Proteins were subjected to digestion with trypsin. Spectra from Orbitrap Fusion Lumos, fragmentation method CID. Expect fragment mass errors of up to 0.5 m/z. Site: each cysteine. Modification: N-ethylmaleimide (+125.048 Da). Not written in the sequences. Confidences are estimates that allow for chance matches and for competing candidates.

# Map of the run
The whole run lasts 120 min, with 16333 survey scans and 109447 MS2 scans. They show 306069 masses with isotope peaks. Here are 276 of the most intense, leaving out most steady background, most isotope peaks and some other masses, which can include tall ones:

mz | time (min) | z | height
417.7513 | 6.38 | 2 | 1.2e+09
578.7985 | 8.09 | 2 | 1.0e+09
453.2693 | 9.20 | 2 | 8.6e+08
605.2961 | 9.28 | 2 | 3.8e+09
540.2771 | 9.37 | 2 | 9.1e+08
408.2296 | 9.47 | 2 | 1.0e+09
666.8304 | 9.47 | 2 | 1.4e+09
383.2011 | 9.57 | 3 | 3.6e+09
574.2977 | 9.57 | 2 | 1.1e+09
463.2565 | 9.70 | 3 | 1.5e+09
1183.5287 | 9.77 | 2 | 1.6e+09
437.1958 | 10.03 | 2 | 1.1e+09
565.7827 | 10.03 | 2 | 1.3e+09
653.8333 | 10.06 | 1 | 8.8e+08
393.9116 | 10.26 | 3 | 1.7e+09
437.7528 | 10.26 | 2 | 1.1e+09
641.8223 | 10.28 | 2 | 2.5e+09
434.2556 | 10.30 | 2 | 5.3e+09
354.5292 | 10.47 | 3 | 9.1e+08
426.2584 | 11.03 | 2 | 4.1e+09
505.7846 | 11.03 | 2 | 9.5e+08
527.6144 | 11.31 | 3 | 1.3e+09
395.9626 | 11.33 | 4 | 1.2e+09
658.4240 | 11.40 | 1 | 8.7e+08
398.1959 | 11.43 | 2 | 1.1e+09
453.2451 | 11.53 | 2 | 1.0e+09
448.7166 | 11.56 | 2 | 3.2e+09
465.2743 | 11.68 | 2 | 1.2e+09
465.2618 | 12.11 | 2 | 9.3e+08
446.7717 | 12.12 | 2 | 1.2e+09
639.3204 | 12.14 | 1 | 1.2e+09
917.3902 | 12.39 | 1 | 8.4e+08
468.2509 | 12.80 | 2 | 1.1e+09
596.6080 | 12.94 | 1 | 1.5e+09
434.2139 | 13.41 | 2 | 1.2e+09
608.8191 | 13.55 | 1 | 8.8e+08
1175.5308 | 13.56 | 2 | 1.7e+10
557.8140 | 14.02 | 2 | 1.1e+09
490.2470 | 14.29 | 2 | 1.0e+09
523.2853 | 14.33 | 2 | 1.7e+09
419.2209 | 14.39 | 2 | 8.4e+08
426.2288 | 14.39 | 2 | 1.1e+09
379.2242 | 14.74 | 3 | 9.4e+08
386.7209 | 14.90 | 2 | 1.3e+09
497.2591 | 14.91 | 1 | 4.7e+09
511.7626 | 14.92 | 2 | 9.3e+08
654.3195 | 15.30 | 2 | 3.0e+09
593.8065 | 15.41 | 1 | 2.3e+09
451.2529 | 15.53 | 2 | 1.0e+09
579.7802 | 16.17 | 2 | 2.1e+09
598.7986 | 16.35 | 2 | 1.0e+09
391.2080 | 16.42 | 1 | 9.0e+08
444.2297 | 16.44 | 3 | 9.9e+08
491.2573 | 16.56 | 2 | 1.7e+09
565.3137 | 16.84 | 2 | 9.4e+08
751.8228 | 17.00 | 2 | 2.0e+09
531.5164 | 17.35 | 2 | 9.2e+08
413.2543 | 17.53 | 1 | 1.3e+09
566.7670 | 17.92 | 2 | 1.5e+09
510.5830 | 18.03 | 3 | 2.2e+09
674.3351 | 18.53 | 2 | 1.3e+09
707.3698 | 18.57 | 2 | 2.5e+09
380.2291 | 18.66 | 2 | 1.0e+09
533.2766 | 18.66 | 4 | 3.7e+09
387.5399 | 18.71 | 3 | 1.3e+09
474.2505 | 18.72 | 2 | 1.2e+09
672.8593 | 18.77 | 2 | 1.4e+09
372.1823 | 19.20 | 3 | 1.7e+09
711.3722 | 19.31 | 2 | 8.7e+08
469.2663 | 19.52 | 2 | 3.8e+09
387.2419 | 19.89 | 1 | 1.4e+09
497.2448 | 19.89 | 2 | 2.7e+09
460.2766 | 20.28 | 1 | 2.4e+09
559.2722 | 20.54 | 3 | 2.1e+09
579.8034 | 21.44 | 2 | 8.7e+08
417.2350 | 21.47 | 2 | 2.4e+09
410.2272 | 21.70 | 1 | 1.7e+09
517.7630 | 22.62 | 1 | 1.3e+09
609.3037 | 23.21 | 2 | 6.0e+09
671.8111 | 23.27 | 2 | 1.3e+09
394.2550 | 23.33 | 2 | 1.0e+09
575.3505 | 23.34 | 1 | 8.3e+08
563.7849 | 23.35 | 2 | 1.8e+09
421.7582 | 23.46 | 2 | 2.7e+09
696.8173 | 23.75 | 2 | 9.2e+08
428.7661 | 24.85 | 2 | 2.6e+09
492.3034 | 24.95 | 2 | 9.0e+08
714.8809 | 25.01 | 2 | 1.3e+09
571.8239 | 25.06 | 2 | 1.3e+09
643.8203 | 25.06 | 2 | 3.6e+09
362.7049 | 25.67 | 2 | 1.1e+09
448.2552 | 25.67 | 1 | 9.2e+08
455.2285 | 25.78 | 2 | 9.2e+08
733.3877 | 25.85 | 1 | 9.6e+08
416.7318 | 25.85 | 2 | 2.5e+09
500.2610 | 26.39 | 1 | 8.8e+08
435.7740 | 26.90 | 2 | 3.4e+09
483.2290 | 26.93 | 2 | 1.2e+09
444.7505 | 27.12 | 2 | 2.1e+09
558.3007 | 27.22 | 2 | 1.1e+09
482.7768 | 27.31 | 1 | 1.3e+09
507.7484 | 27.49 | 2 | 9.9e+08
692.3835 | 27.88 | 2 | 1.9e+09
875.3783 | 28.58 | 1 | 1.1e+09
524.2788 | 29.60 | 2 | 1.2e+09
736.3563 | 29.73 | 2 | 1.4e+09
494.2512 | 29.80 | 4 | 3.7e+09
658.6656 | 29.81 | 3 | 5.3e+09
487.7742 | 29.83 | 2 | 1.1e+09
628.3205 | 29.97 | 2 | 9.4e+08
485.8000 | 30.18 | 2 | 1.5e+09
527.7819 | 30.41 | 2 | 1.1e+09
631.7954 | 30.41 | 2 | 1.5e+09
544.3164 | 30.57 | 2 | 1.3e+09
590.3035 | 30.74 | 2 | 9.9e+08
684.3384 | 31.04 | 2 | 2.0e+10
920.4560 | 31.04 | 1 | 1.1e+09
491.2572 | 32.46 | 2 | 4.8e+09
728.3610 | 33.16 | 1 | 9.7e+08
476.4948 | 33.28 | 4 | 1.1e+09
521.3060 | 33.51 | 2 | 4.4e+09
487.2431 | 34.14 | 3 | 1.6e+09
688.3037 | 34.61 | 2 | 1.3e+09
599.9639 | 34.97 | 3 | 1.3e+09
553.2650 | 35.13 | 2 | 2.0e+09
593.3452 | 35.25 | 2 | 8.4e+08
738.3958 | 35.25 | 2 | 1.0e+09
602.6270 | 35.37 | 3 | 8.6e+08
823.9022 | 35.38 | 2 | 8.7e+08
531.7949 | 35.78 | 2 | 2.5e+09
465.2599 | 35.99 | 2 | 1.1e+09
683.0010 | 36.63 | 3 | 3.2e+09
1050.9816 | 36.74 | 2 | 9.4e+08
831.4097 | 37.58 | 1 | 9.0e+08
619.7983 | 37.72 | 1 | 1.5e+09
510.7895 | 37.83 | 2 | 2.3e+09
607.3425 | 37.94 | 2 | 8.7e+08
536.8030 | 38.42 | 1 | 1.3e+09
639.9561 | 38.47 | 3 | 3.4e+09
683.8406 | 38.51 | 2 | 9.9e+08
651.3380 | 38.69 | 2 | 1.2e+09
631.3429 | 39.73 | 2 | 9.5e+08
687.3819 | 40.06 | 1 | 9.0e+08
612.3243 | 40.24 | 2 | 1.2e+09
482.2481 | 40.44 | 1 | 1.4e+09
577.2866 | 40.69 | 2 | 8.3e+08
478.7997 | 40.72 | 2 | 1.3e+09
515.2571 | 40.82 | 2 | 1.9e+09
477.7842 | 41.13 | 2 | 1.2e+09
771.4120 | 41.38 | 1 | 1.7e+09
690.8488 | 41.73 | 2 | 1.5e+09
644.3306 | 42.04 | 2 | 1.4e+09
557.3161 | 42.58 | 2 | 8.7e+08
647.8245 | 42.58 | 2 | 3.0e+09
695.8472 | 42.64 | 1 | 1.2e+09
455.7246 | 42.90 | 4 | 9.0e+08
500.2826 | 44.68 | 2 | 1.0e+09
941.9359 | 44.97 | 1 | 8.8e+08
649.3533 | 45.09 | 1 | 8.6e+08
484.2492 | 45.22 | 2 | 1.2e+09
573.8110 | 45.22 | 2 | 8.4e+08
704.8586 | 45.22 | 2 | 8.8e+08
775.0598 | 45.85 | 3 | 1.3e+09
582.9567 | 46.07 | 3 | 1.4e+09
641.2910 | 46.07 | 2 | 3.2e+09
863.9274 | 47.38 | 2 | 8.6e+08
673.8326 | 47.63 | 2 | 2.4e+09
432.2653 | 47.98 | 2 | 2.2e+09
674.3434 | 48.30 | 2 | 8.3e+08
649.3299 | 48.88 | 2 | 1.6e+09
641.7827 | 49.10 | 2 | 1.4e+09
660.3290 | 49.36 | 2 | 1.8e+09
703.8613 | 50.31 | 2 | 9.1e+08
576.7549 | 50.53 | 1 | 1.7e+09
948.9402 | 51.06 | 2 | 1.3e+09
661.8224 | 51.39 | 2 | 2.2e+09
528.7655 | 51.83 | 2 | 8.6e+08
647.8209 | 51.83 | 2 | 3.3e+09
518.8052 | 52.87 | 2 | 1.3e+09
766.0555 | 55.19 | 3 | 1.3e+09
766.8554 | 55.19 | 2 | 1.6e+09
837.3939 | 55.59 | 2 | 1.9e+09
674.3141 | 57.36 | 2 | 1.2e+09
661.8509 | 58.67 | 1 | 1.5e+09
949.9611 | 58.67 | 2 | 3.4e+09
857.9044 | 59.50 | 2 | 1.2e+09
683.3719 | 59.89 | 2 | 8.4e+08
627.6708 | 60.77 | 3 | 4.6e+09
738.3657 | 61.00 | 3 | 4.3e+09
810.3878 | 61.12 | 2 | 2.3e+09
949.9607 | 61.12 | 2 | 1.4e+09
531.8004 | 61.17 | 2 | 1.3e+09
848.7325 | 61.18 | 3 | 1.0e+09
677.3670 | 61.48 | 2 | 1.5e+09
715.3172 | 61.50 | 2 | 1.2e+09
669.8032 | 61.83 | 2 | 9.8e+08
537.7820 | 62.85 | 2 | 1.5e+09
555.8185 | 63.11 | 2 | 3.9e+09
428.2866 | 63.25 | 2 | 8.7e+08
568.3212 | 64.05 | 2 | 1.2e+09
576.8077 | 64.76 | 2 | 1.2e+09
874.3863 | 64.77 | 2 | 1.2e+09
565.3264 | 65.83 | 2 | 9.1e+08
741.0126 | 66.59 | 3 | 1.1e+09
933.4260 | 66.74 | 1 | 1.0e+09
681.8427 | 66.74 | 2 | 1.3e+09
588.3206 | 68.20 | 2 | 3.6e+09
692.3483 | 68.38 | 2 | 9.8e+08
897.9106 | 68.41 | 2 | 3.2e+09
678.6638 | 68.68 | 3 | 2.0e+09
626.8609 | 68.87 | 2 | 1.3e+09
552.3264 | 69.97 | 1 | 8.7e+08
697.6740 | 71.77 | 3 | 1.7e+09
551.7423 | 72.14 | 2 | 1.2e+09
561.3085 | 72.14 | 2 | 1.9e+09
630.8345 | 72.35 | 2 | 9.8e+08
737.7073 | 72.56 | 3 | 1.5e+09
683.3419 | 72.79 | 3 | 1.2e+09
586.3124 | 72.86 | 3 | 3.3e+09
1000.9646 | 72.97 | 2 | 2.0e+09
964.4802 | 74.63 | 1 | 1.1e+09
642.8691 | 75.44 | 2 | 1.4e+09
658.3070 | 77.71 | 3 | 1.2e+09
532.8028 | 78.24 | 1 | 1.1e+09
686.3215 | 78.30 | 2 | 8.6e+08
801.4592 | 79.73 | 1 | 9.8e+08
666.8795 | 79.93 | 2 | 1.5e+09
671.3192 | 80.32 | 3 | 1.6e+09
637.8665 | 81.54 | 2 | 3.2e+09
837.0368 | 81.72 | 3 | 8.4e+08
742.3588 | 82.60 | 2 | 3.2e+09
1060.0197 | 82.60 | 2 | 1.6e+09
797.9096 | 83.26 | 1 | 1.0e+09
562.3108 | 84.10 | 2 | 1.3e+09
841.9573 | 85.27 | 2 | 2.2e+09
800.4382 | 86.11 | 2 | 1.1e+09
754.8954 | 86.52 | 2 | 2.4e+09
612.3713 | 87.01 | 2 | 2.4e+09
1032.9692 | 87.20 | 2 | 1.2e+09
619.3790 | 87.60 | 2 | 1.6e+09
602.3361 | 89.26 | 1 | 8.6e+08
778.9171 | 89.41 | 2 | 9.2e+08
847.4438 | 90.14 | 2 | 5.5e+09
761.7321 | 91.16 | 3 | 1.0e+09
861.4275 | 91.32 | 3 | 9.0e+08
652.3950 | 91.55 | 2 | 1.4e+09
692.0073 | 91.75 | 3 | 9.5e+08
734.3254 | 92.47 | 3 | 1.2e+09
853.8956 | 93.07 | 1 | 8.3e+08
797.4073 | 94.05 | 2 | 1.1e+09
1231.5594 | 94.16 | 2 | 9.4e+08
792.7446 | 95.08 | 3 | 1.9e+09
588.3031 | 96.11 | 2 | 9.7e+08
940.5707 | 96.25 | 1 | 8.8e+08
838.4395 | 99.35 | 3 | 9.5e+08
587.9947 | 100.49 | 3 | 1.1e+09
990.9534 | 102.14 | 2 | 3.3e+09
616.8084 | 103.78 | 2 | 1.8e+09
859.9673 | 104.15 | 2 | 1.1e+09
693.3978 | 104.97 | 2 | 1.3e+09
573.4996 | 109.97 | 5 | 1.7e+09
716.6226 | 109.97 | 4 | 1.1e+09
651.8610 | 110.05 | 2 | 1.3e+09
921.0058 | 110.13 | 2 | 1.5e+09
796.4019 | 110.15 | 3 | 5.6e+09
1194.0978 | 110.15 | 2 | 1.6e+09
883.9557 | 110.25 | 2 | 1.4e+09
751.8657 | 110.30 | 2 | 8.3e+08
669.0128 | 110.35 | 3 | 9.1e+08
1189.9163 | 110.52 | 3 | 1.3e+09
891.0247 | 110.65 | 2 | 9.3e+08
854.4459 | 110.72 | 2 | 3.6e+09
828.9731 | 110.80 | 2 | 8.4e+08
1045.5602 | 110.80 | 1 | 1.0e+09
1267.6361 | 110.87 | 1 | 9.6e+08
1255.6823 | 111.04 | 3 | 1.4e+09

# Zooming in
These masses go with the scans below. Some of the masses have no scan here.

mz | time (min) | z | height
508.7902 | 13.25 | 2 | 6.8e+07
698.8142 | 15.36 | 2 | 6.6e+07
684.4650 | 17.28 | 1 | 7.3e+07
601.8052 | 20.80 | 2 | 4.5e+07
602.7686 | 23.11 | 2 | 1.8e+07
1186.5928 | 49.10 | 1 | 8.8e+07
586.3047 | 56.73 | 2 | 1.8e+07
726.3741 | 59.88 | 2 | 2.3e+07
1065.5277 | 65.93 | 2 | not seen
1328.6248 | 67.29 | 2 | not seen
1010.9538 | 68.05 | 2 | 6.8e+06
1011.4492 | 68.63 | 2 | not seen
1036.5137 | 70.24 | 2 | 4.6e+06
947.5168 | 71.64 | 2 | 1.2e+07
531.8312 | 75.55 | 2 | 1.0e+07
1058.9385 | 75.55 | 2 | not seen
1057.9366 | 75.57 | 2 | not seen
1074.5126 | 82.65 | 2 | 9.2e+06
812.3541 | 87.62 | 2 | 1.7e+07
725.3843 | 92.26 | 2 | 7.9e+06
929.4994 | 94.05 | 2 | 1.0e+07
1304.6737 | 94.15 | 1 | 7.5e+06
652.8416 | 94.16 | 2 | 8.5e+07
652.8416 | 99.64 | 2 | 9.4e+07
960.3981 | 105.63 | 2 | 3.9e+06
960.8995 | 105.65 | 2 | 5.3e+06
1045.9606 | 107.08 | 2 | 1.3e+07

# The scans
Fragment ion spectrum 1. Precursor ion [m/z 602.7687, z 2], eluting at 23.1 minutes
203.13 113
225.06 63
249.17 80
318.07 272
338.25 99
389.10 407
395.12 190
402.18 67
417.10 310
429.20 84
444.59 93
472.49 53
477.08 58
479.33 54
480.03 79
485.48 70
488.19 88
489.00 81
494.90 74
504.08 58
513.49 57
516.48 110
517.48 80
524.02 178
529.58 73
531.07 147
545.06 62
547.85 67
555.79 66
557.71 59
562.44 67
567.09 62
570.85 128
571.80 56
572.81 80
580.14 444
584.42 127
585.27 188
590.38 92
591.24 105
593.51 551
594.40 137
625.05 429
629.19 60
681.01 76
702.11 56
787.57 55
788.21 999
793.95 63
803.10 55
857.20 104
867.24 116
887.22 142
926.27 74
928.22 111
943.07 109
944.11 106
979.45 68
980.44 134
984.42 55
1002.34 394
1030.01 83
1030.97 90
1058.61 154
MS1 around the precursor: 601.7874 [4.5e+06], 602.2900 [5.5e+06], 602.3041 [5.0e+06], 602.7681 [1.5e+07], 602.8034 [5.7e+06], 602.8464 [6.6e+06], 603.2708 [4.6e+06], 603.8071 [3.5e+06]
Labelled peaks:
395.12 → y3
524.02 → y4
625.05 → y5
788.21 → y6
887.22 → y7
444.59 → y7^2
1002.34 → y8
318.07 → b3
417.10 → b4
580.14 → b5
867.24 → b8
984.42 → y8-H2O
389.10 → a4
593.51 → precursor-H2O^2
Match: MADVYTEGYR
Match probability: 99%

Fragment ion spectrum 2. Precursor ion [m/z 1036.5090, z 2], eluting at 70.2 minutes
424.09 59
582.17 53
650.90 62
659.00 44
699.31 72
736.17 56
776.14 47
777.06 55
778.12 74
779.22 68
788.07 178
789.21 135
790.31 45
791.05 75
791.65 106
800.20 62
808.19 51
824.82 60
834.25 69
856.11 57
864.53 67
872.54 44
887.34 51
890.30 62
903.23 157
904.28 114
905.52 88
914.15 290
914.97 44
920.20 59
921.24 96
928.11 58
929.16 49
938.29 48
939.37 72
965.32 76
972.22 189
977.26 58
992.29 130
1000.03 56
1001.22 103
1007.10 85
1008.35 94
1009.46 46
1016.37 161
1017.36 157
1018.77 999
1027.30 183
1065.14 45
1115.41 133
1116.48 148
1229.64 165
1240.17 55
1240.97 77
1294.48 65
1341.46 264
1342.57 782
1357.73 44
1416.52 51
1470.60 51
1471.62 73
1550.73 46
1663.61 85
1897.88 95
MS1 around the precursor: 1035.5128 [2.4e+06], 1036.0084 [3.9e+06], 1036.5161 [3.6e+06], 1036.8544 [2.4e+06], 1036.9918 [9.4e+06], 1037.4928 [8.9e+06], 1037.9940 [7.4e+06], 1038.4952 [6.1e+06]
Labelled peaks:
788.07 → y6
903.23 → y7
1016.37 → y8
1115.41 → y9
1470.60 → y12
864.53 → y14^2
914.15 → y15^2
938.29 → b8-H2O
939.37 → b8-NH3
904.28 → y7+i
Match: EDVEQNQLVLDHEIFSR selected as M+1
Match probability: 95%

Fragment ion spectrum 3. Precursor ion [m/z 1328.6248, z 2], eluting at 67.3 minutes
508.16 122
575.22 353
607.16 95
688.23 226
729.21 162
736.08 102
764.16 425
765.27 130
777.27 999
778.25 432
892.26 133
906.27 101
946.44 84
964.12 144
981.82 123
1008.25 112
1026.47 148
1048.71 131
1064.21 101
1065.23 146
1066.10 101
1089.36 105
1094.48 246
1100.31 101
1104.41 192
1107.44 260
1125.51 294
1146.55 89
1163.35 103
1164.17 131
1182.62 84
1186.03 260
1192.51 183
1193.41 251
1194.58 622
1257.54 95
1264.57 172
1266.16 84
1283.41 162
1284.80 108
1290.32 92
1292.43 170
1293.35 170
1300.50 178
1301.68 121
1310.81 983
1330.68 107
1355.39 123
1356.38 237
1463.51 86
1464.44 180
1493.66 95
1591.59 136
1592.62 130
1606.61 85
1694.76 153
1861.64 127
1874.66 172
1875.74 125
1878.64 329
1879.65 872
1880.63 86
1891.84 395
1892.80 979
Labelled peaks:
508.16 → y4
607.16 → y5
777.27 → y7
892.26 → y8
1192.51 → y12
1606.61 → y15
1891.84 → y18
764.16 → b6
1163.35 → b10
1300.50 → b11
1463.51 → b12
1591.59 → b14
1878.64 → b17
1283.41 → b11-NH3
1861.64 → b17-NH3
946.44 → y9-NH3 or y18^2
765.27 → b6+i
778.25 → y7+i
1301.68 → b11+i
1592.62 → b14+i
Match: MHYQGFPTSNHYGATADGLVLGYR selected as M+1
Match probability: 85%

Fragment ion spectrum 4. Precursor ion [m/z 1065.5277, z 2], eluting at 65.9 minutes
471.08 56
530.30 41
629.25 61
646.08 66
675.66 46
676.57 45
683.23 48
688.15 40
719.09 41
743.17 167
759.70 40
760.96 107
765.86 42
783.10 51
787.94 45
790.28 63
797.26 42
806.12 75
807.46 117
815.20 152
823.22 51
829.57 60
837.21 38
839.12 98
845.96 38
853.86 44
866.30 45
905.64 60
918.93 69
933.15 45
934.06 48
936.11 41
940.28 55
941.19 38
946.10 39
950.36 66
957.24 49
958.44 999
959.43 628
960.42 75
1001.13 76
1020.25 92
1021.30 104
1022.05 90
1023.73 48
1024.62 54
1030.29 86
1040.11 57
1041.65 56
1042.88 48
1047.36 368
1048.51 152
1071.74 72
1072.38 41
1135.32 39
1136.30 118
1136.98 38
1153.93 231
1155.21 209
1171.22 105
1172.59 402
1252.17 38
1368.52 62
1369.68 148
Labelled peaks: nothing assigned
Match: none found

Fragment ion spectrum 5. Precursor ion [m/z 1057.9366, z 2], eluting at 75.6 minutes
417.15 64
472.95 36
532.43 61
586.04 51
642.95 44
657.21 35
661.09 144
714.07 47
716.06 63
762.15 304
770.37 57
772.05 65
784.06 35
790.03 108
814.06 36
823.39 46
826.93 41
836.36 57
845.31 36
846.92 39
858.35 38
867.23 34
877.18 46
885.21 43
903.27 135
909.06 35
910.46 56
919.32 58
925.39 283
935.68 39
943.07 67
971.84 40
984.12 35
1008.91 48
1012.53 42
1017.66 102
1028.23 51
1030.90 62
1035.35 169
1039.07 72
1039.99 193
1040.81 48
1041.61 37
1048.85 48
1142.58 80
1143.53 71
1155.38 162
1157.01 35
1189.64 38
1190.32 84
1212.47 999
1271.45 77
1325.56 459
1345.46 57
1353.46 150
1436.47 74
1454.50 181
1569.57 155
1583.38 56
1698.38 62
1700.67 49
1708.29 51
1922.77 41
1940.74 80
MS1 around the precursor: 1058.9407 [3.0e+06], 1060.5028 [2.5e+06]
Labelled peaks:
417.15 → y3
762.15 → y6
925.39 → y7
1155.38 → y9
1212.47 → y10
1325.56 → y11
1569.57 → y13
1700.67 → y14
790.03 → b7
903.27 → b8
1190.32 → b11
1353.46 → b12
1583.38 → b14
1698.38 → b15
1940.74 → b17
772.05 → b7-H2O
885.21 → b8-H2O
1922.77 → b17-H2O
661.09 → b6 or y5
1454.50 → y12 or b13
1048.85 → precursor-H2O^2
Match: IDDAMDELGDDYTEDEIR
Match probability: 99%

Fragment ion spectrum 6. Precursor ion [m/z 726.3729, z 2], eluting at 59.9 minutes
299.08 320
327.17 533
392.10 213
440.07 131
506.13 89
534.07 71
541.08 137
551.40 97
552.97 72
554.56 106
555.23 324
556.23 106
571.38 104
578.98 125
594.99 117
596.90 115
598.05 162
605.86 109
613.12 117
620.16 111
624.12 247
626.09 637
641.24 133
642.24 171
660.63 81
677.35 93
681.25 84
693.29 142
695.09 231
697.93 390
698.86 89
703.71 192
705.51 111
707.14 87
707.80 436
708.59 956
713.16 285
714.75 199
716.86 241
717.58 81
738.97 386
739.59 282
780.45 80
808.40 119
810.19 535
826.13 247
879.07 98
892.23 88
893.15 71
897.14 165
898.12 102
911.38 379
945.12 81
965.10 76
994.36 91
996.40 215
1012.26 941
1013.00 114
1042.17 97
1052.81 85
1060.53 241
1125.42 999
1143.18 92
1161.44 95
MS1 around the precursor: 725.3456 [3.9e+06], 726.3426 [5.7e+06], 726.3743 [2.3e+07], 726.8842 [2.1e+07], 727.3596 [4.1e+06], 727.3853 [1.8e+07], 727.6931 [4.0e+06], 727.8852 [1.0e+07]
Labelled peaks:
392.10 → y4
555.23 → y5
626.09 → y6
738.97 → y7
810.19 → y8
911.38 → y9
1012.26 → y10
1125.42 → y11
327.17 → b2
440.07 → b3
541.08 → b4
642.24 → b5
713.16 → b6
826.13 → b7
897.14 → b8
1060.53 → b9
1161.44 → b10
994.36 → y10-H2O
624.12 → b5-H2O
695.09 → b6-H2O
299.08 → a2
556.23 → y5+i
898.12 → b8+i
Match: YYITTAIAYTSGK
Match probability: 99%

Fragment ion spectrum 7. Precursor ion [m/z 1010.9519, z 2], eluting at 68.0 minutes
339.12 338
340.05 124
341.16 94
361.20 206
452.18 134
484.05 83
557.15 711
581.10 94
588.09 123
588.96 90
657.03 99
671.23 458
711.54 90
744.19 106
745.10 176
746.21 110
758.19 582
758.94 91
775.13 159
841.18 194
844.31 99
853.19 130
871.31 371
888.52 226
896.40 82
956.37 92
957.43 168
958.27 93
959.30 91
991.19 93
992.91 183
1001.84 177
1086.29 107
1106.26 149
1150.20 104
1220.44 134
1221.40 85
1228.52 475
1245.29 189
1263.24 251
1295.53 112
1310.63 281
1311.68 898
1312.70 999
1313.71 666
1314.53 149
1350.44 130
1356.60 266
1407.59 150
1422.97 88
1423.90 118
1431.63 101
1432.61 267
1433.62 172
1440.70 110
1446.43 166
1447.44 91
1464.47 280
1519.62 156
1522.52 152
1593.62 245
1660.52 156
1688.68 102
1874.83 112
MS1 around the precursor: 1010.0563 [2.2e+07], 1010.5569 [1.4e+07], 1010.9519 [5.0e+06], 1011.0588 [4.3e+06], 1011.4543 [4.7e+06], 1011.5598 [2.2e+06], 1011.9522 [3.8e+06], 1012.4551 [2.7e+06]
Labelled peaks:
361.20 → y3
557.15 → y5
671.23 → y6
758.19 → y7
871.31 → y8
1228.52 → y10
1356.60 → y11
1519.62 → y12
1150.20 → b9
1263.24 → b10
1350.44 → b11
1464.47 → b12
1660.52 → b14
1688.68 → y14-NH3
484.05 → b5-H2O
775.13 → b7-H2O
1245.29 → b10-H2O
1446.43 → b12-H2O
853.19 → y14^2 or y8-H2O
1001.84 → precursor-H2O^2
Match: EDAGEYQCEISNPVSVR
Match probability: 99%

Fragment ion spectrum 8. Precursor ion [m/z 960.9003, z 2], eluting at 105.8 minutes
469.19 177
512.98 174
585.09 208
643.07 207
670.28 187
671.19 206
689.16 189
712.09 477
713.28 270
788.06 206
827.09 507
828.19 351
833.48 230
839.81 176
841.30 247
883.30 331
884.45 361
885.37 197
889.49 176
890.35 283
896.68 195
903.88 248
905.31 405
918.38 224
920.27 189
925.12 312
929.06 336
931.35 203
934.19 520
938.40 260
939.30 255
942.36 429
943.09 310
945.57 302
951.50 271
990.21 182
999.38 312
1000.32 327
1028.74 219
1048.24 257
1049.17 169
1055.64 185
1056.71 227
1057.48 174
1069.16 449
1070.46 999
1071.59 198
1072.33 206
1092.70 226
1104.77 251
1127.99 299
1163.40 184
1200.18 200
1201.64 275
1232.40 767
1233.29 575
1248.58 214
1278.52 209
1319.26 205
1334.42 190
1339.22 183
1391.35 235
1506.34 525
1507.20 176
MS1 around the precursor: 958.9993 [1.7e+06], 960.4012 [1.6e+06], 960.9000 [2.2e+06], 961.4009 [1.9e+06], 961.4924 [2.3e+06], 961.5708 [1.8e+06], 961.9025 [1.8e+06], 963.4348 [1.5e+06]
Labelled peaks:
469.19 → y3
712.09 → y5
827.09 → y6
1069.16 → y8
1232.40 → y9
1319.26 → b10-NH3
951.50 → precursor-H2O^2
713.28 → y5+i
1233.29 → y9+i
Match: WCDGTYLEDQDFFR selected as M+1
Match probability: 75%

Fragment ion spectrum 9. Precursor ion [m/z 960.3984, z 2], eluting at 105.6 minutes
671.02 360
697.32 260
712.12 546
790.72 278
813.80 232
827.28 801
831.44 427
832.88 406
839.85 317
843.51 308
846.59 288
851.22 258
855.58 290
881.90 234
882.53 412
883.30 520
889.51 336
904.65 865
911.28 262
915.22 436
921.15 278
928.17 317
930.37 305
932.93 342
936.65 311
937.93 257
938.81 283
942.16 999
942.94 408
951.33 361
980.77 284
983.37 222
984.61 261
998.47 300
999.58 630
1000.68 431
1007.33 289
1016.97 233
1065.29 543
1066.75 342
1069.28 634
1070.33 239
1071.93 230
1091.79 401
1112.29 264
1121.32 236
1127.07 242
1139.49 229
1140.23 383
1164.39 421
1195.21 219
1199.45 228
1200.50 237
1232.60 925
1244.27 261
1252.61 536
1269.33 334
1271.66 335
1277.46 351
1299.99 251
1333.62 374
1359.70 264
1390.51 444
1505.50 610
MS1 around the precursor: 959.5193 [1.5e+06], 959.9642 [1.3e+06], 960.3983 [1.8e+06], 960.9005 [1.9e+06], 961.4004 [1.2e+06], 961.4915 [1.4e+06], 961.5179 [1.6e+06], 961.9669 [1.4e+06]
Labelled peaks:
712.12 → y5
827.28 → y6
1069.28 → y8
1232.60 → y9
1333.62 → y10
1390.51 → y11
1505.50 → y12
851.22 → b6
951.33 → precursor-H2O^2
1070.33 → y8+i
Match: WCDGTYLEDQDFFR
Match probability: 99%

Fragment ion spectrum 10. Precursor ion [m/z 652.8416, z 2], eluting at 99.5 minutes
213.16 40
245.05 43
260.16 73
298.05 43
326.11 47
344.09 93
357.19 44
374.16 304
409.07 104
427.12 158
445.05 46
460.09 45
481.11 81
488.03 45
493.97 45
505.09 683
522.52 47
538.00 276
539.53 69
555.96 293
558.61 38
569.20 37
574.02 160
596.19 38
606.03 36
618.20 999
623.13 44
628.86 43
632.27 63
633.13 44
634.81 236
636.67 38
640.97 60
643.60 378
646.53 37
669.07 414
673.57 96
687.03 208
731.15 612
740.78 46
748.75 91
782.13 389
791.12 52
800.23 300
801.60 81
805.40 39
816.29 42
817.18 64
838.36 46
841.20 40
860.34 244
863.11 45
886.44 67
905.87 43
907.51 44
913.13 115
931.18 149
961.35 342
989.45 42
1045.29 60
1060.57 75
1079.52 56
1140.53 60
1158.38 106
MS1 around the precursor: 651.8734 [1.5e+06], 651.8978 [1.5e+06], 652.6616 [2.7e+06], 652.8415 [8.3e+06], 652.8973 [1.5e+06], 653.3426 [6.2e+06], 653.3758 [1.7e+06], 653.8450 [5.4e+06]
Labelled peaks:
260.16 → y2
374.16 → y3
505.09 → y4
618.20 → y5
731.15 → y6
860.34 → y7
961.35 → y8
481.11 → y8^2
1060.57 → y9
344.09 → b3
445.05 → b4
574.02 → b5
687.03 → b6
800.23 → b7
931.18 → b8
1045.29 → b9
1158.38 → b10
488.03 → y4-NH3
427.12 → b4-H2O
555.96 → b5-H2O
669.07 → b6-H2O
782.13 → b7-H2O
913.13 → b8-H2O
1140.53 → b10-H2O
643.60 → precursor-H2O^2
Match: EDVTEIIMNLK
Match probability: 99%

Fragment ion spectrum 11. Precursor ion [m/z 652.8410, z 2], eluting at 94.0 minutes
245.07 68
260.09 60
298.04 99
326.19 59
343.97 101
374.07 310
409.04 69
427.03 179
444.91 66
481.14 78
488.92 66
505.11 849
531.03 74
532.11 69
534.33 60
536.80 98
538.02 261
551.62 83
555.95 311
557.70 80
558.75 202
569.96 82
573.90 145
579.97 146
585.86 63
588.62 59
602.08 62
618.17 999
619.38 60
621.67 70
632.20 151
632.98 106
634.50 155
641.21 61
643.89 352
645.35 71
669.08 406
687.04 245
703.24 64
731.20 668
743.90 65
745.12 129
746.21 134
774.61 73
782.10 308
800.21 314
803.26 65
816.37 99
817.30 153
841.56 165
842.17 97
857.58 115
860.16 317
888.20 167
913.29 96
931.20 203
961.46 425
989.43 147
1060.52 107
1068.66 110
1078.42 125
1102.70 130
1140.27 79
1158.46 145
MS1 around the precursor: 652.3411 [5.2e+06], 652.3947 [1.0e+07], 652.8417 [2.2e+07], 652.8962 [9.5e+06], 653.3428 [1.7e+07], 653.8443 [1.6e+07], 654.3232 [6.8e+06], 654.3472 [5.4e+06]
Same precursor as scan 10, but 5 min earlier. Recurring here: scan 10's y3, y4, y5, y6, y7, y8, y8^2 and y9.
Labelled peaks:
260.09 → y2
374.07 → y3
505.11 → y4
618.17 → y5
731.20 → y6
860.16 → y7
961.46 → y8
481.14 → y8^2
1060.52 → y9
245.07 → b2
343.97 → b3
444.91 → b4
573.90 → b5
687.04 → b6
800.21 → b7
931.20 → b8
1158.46 → b10
427.03 → b4-H2O
555.95 → b5-H2O
669.08 → b6-H2O
913.29 → b8-H2O
1140.27 → b10-H2O
643.89 → precursor-H2O^2
Match: EDVTEIIMNLK
Match probability: 99%

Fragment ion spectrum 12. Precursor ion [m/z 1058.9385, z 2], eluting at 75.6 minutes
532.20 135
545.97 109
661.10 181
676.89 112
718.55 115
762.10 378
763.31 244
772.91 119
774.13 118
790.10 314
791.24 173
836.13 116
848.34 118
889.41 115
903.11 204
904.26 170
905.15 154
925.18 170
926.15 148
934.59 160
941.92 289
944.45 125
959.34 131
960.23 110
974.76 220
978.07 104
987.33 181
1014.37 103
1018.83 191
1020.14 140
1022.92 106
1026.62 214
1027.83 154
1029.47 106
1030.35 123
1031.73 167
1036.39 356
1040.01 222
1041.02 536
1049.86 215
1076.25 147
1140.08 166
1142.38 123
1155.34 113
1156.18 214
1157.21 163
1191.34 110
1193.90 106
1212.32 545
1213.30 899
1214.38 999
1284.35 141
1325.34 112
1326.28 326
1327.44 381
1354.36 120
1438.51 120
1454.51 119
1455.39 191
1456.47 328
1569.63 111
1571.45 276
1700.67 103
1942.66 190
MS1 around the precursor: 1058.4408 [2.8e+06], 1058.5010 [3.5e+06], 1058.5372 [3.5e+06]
Labelled peaks:
532.20 → y4
762.10 → y6
925.18 → y7
1155.34 → y9
1212.32 → y10
1325.34 → y11
1454.51 → y12
545.97 → b5
790.10 → b7
903.11 → b8
960.23 → b9
661.10 → b6 or y5
791.24 → b7+i
Match: IDDAMDELGDDYTEDEIR selected as M+2
Match probability: 99%

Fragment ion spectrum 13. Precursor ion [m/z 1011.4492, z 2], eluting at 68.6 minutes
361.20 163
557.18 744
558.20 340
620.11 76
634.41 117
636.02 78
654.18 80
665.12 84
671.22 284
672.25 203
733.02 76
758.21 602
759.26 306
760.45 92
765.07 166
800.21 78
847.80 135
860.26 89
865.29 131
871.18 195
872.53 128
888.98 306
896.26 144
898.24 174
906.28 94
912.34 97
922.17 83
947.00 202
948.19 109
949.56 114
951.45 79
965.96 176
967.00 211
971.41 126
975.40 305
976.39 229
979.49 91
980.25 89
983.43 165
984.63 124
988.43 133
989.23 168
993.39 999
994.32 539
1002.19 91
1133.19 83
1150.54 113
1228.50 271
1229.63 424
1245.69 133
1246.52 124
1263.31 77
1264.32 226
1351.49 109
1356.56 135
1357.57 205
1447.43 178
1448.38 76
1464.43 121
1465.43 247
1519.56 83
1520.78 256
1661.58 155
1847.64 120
Labelled peaks:
361.20 → y3
557.18 → y5
671.22 → y6
758.21 → y7
1228.50 → y10
1356.56 → y11
1519.56 → y12
888.98 → y15^2
665.12 → b6
1263.31 → b10
1464.43 → b12
654.18 → y6-NH3
983.43 → y9-NH3
1133.19 → b9-NH3
1447.43 → b12-NH3
765.07 → a7
558.20 → y5+i
759.26 → y7+i
1448.38 → b12-NH3+i
Match: EDAGEYQCEISNPVSVR selected as M+1
Match probability: 90%
Next best: EDAGEYQCEISN(+0.98)PVSVR (5%)
Either deamidation, or the instrument picked a heavier isotope.

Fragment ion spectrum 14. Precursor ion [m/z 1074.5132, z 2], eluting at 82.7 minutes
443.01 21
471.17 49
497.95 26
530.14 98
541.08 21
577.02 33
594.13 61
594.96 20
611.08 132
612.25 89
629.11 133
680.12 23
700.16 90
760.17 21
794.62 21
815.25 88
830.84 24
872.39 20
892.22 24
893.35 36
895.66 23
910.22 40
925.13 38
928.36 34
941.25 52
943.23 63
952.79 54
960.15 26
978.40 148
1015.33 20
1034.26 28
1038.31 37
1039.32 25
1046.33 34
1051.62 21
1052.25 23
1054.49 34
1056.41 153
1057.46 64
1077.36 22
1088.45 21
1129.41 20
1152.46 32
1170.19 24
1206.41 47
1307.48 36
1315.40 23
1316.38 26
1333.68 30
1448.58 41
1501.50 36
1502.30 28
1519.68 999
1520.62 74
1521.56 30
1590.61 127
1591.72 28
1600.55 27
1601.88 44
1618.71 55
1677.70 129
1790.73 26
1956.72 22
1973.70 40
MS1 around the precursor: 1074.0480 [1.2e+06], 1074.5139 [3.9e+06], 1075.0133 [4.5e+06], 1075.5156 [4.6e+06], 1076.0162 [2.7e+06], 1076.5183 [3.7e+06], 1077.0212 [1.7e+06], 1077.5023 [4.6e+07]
Labelled peaks:
700.16 → y6
815.25 → y7
978.40 → y8
1077.36 → y9
1206.41 → y10
1307.48 → y11
1519.68 → y13
1590.61 → y14
1677.70 → y15
1790.73 → y16
952.79 → y17^2
471.17 → b4
1170.19 → b11
1448.58 → b13
1618.71 → b15
1973.70 → b18
541.08 → b5-NH3
611.08 → b6-H2O
925.13 → b9-NH3
1152.46 → b11-H2O
1315.40 → b12-H2O
1316.38 → b12-NH3
1600.55 → b15-H2O
1956.72 → b18-NH3
443.01 → a4
530.14 → y4 or a5
629.11 → b6 or y5
1520.62 → y13+i
1591.72 → y14+i
Match: NENLSAPDTEVYDAVNQIR
Match probability: 99%

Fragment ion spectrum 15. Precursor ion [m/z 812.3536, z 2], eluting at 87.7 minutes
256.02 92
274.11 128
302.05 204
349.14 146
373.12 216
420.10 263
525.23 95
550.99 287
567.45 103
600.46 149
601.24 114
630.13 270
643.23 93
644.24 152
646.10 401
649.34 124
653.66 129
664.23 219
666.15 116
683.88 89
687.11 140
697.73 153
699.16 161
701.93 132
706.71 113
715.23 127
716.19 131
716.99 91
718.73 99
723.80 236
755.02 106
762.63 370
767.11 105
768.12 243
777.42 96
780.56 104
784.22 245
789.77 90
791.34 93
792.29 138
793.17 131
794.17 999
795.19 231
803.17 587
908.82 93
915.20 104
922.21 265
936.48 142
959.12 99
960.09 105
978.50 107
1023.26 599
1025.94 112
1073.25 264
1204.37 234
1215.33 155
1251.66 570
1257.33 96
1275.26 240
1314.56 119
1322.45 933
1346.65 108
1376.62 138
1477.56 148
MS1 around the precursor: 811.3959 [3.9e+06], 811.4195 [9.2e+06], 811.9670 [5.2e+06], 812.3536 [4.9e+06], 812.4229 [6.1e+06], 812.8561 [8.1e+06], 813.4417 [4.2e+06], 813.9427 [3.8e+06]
Labelled peaks:
349.14 → y3
420.10 → y4
550.99 → y5
664.23 → y6
922.21 → y8
1023.26 → y9
1251.66 → y10
1322.45 → y11
755.02 → y12^2
302.05 → b2
373.12 → b3
701.93 → b5
960.09 → b7
1073.25 → b8
1204.37 → b9
1275.26 → b10
1477.56 → b12
1257.33 → b10-H2O
274.11 → a2
803.17 → precursor-H2O^2
Match: DWACTEELMATTK
Match probability: 99%

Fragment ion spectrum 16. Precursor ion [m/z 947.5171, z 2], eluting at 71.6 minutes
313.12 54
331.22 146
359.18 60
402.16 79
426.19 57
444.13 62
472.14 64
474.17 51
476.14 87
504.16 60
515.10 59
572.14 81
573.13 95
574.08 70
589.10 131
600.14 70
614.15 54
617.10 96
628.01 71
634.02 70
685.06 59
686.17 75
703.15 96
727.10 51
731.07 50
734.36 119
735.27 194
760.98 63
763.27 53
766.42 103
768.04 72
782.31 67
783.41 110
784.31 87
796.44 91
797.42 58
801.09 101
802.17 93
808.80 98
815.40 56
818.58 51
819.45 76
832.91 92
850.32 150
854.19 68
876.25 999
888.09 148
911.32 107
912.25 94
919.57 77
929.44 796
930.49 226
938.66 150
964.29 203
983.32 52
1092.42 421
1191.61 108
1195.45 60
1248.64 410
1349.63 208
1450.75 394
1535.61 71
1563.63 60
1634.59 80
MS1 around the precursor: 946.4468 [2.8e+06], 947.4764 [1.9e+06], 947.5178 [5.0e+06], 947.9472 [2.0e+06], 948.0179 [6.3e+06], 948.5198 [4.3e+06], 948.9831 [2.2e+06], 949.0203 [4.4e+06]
Labelled peaks:
359.18 → y3
472.14 → y4
600.14 → y5
763.27 → y6
850.32 → y7
964.29 → y8
1092.42 → y9
1191.61 → y10
1248.64 → y11
1349.63 → y12
1450.75 → y13
1563.63 → y14
782.31 → y14^2
832.91 → y15^2
331.22 → b3
444.13 → b4
703.15 → b7
1535.61 → b14
1634.59 → b15
888.09 → y16-H2O^2
313.12 → b3-H2O
426.19 → b4-H2O
686.17 → b7-NH3
938.66 → precursor-H2O^2
Match: TQTITTGVQNSYQIVLK
Match probability: 99%

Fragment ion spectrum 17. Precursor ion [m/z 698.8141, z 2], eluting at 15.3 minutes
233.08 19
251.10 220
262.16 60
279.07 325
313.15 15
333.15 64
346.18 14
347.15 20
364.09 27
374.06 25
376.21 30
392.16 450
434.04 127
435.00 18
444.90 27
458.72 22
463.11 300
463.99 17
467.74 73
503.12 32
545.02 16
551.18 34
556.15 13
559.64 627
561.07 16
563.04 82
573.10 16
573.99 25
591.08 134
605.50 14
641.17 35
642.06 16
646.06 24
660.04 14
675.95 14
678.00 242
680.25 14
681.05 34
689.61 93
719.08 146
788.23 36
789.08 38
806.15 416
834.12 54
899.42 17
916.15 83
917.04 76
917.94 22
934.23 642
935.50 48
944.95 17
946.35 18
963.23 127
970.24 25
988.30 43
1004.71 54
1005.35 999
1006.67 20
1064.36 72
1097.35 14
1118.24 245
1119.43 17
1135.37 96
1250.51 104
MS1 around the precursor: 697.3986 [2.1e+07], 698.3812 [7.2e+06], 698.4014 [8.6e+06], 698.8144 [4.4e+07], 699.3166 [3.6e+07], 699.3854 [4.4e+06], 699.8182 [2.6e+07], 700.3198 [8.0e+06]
Labelled peaks:
262.16 → y2
333.15 → y3
434.04 → y4
563.04 → y5
678.00 → y6
806.15 → y7
934.23 → y8
467.74 → y8^2
1005.35 → y9
503.12 → y9^2
559.64 → y10^2
641.17 → y11^2
279.07 → b2
392.16 → b3
463.11 → b4
591.08 → b5
719.08 → b6
834.12 → b7
963.23 → b8
1064.36 → b9
1135.37 → b10
1250.51 → b11
788.23 → y7-H2O
789.08 → y7-NH3
916.15 → y8-H2O
458.72 → y8-H2O^2
988.30 → y9-NH3
374.06 → b3-H2O
444.90 → b4-H2O
573.99 → b5-NH3
251.10 → a2
364.09 → a3
1118.24 → y10 or b10-NH3
689.61 → precursor-H2O^2
463.99 → b4+i
Match: DYLAQQDETADK
Match probability: 99%

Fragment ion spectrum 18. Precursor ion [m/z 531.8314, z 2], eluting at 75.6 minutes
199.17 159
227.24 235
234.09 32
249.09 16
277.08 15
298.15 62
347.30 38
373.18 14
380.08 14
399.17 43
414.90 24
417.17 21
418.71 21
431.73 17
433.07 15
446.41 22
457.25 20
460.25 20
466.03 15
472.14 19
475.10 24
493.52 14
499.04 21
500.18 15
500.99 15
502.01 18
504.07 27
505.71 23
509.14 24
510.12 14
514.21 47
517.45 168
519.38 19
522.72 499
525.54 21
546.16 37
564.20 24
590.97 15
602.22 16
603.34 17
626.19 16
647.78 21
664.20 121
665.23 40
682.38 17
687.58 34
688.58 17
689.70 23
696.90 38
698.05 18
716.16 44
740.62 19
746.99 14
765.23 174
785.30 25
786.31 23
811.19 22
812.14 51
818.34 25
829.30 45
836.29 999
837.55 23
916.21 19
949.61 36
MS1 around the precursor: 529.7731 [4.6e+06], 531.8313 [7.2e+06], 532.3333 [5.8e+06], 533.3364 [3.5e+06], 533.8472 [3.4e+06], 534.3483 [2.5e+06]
Labelled peaks:
234.09 → y2
347.30 → y3
517.45 → y5
664.20 → y6
765.23 → y7
836.29 → y8
418.71 → y8^2
949.61 → y9
227.24 → b2
298.15 → b3
399.17 → b4
546.16 → b5
716.16 → b7
829.30 → b8
818.34 → y8-H2O
199.17 → a2
522.72 → precursor-H2O^2
665.23 → y6+i
Match: LLATFGIISK
Match probability: 99%

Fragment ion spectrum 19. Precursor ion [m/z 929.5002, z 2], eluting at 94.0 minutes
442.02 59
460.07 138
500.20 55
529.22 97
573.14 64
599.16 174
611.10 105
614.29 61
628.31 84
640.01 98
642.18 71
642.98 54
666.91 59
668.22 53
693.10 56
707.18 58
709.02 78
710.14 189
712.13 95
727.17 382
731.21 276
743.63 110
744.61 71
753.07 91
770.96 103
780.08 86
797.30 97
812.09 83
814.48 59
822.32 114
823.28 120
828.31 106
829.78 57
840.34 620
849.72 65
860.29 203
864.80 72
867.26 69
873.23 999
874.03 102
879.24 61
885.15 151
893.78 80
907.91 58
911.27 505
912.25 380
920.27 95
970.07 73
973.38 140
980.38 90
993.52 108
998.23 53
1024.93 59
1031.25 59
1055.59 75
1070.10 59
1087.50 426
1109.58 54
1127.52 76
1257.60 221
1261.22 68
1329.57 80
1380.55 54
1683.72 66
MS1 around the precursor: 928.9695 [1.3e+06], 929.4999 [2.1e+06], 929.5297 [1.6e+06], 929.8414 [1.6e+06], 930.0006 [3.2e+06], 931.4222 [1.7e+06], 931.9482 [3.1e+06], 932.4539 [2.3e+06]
Labelled peaks:
460.07 → y4
731.21 → y7
860.29 → y8
973.38 → y9
1087.50 → y10
1257.60 → y12
743.63 → y14^2
864.80 → y16^2
770.96 → b7
885.15 → b8
998.23 → b9
1127.52 → b10
1683.72 → b16
442.02 → y4-H2O
640.01 → b6-H2O
753.07 → b7-H2O
867.26 → b8-H2O
980.38 → b9-H2O
1380.55 → b13-H2O
920.27 → precursor-H2O^2
Match: ELETQGINLEGTIALTR
Match probability: 99%

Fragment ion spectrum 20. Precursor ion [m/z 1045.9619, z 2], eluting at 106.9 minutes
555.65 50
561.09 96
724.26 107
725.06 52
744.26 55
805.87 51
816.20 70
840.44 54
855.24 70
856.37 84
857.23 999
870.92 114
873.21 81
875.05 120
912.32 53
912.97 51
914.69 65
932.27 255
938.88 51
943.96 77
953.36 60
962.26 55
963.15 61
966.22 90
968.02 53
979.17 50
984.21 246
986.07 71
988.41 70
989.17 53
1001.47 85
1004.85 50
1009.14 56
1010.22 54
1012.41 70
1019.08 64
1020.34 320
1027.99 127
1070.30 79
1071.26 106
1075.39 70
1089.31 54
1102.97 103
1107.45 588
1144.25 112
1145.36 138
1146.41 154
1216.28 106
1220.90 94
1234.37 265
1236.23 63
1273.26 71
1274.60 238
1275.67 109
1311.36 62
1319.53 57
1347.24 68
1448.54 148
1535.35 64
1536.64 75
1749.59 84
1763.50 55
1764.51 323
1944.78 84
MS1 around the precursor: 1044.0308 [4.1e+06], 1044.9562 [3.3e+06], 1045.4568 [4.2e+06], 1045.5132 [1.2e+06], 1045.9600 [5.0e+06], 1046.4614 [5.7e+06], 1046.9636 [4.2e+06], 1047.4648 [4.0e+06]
Labelled peaks:
857.23 → y7
1020.34 → y8
1107.45 → y9
1448.54 → y11
1749.59 → y13
984.21 → b6
1071.26 → b7
1234.37 → b8
1944.78 → b14
1089.31 → y9-H2O
966.22 → b6-H2O
1216.28 → b8-H2O
Match: LCDWCISYPENEQLK
Match probability: 99%

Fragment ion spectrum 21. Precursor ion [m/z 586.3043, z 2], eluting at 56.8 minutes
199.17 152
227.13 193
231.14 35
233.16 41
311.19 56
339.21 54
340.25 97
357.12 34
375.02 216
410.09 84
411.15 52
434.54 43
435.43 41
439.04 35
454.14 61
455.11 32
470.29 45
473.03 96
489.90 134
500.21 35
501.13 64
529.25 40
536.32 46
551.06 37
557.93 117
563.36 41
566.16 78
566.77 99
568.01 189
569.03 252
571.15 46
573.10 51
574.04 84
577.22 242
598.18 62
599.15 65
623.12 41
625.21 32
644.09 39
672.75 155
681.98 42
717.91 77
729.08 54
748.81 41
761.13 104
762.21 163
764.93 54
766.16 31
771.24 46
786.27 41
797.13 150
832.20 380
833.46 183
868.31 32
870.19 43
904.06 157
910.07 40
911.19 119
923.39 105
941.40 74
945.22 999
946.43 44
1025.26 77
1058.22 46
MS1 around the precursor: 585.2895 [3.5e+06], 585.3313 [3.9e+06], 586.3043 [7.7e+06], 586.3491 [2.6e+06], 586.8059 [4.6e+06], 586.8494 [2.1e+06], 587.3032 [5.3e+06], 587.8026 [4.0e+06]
Labelled peaks:
375.02 → y2
489.90 → y3
832.20 → y6
945.22 → y7
1058.22 → y8
227.13 → b2
340.25 → b3
454.14 → b4
797.13 → b7
1025.26 → b8
571.15 → y4-H2O
566.16 → b5-NH3
199.17 → a2
473.03 → y3-NH3 or y7^2
577.22 → precursor-H2O^2
Match: LIINEVDCK
Match probability: 99%

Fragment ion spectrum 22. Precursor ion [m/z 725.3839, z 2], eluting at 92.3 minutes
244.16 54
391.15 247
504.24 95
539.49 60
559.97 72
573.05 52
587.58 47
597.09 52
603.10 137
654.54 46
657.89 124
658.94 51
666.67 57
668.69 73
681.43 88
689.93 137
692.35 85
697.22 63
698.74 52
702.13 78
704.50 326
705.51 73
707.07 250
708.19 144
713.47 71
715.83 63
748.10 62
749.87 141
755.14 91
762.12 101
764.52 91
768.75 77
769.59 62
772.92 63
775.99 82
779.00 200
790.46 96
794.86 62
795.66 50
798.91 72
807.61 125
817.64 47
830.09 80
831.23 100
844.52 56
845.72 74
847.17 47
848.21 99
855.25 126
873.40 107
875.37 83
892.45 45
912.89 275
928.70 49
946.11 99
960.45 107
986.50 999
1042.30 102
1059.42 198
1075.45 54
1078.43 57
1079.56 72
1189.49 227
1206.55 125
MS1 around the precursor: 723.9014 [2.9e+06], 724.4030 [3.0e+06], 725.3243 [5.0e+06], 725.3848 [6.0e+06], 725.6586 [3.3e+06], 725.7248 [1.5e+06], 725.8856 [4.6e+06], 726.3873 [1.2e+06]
Labelled peaks:
244.16 → y2
391.15 → y3
504.24 → y4
960.45 → y8
1075.45 → y9
1189.49 → y10
668.69 → y11^2
748.10 → b6
847.17 → b7
1059.42 → b9
1206.55 → b10
Match: LFNDEEVVIFPK
Match probability: 99%

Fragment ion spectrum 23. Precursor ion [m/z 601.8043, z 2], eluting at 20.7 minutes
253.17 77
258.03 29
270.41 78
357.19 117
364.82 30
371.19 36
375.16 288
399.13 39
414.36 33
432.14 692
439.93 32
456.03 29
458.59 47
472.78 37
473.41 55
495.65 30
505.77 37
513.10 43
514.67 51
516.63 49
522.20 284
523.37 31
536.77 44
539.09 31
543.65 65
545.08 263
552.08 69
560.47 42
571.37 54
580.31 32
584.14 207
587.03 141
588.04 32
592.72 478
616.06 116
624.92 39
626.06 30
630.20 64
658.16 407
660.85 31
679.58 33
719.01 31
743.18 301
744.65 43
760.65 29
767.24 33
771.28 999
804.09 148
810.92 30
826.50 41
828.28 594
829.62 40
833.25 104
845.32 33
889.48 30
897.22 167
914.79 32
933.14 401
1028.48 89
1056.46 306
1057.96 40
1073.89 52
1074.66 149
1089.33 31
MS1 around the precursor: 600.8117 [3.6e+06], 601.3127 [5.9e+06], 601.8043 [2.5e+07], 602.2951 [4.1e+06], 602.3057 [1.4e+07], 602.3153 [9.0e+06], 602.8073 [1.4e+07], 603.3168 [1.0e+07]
Labelled peaks:
375.16 → y2
432.14 → y3
545.08 → y4
616.06 → y5
804.09 → y7
933.14 → y8
1089.33 → y9
399.13 → b3
456.03 → b4
587.03 → b5
658.16 → b6
771.28 → b7
828.28 → b8
1056.46 → b9
357.19 → y2-H2O
371.19 → a3
630.20 → a6
592.72 → precursor-H2O^2
588.04 → b5+i
Match: IREGMAIGCK
Match probability: 99%

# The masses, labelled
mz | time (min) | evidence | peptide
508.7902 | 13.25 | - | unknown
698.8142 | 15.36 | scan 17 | DYLAQQDETADK
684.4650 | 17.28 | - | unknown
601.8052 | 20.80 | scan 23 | IREGMAIGCK
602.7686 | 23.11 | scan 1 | MADVYTEGYR
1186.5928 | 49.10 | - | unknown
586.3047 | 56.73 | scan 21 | LIINEVDCK
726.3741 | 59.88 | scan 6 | YYITTAIAYTSGK
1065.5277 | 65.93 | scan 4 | unknown
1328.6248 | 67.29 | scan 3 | MHYQGFPTSNHYGATADGLVLGYR selected as M+1
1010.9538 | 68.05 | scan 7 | EDAGEYQCEISNPVSVR
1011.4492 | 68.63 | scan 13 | EDAGEYQCEISNPVSVR selected as M+1
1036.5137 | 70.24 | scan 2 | EDVEQNQLVLDHEIFSR selected as M+1
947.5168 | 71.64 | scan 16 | TQTITTGVQNSYQIVLK
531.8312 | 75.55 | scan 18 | LLATFGIISK
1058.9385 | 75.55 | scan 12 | IDDAMDELGDDYTEDEIR selected as M+2
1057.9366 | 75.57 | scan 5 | IDDAMDELGDDYTEDEIR
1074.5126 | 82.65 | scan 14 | NENLSAPDTEVYDAVNQIR
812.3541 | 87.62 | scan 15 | DWACTEELMATTK
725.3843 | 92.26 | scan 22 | LFNDEEVVIFPK
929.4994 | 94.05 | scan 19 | ELETQGINLEGTIALTR
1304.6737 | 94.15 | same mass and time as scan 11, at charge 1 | EDVTEIIMNLK
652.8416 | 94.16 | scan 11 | EDVTEIIMNLK
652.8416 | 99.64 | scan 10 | EDVTEIIMNLK
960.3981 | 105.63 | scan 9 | WCDGTYLEDQDFFR
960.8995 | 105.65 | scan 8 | WCDGTYLEDQDFFR selected as M+1 (uncertain)
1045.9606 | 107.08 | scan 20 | LCDWCISYPENEQLK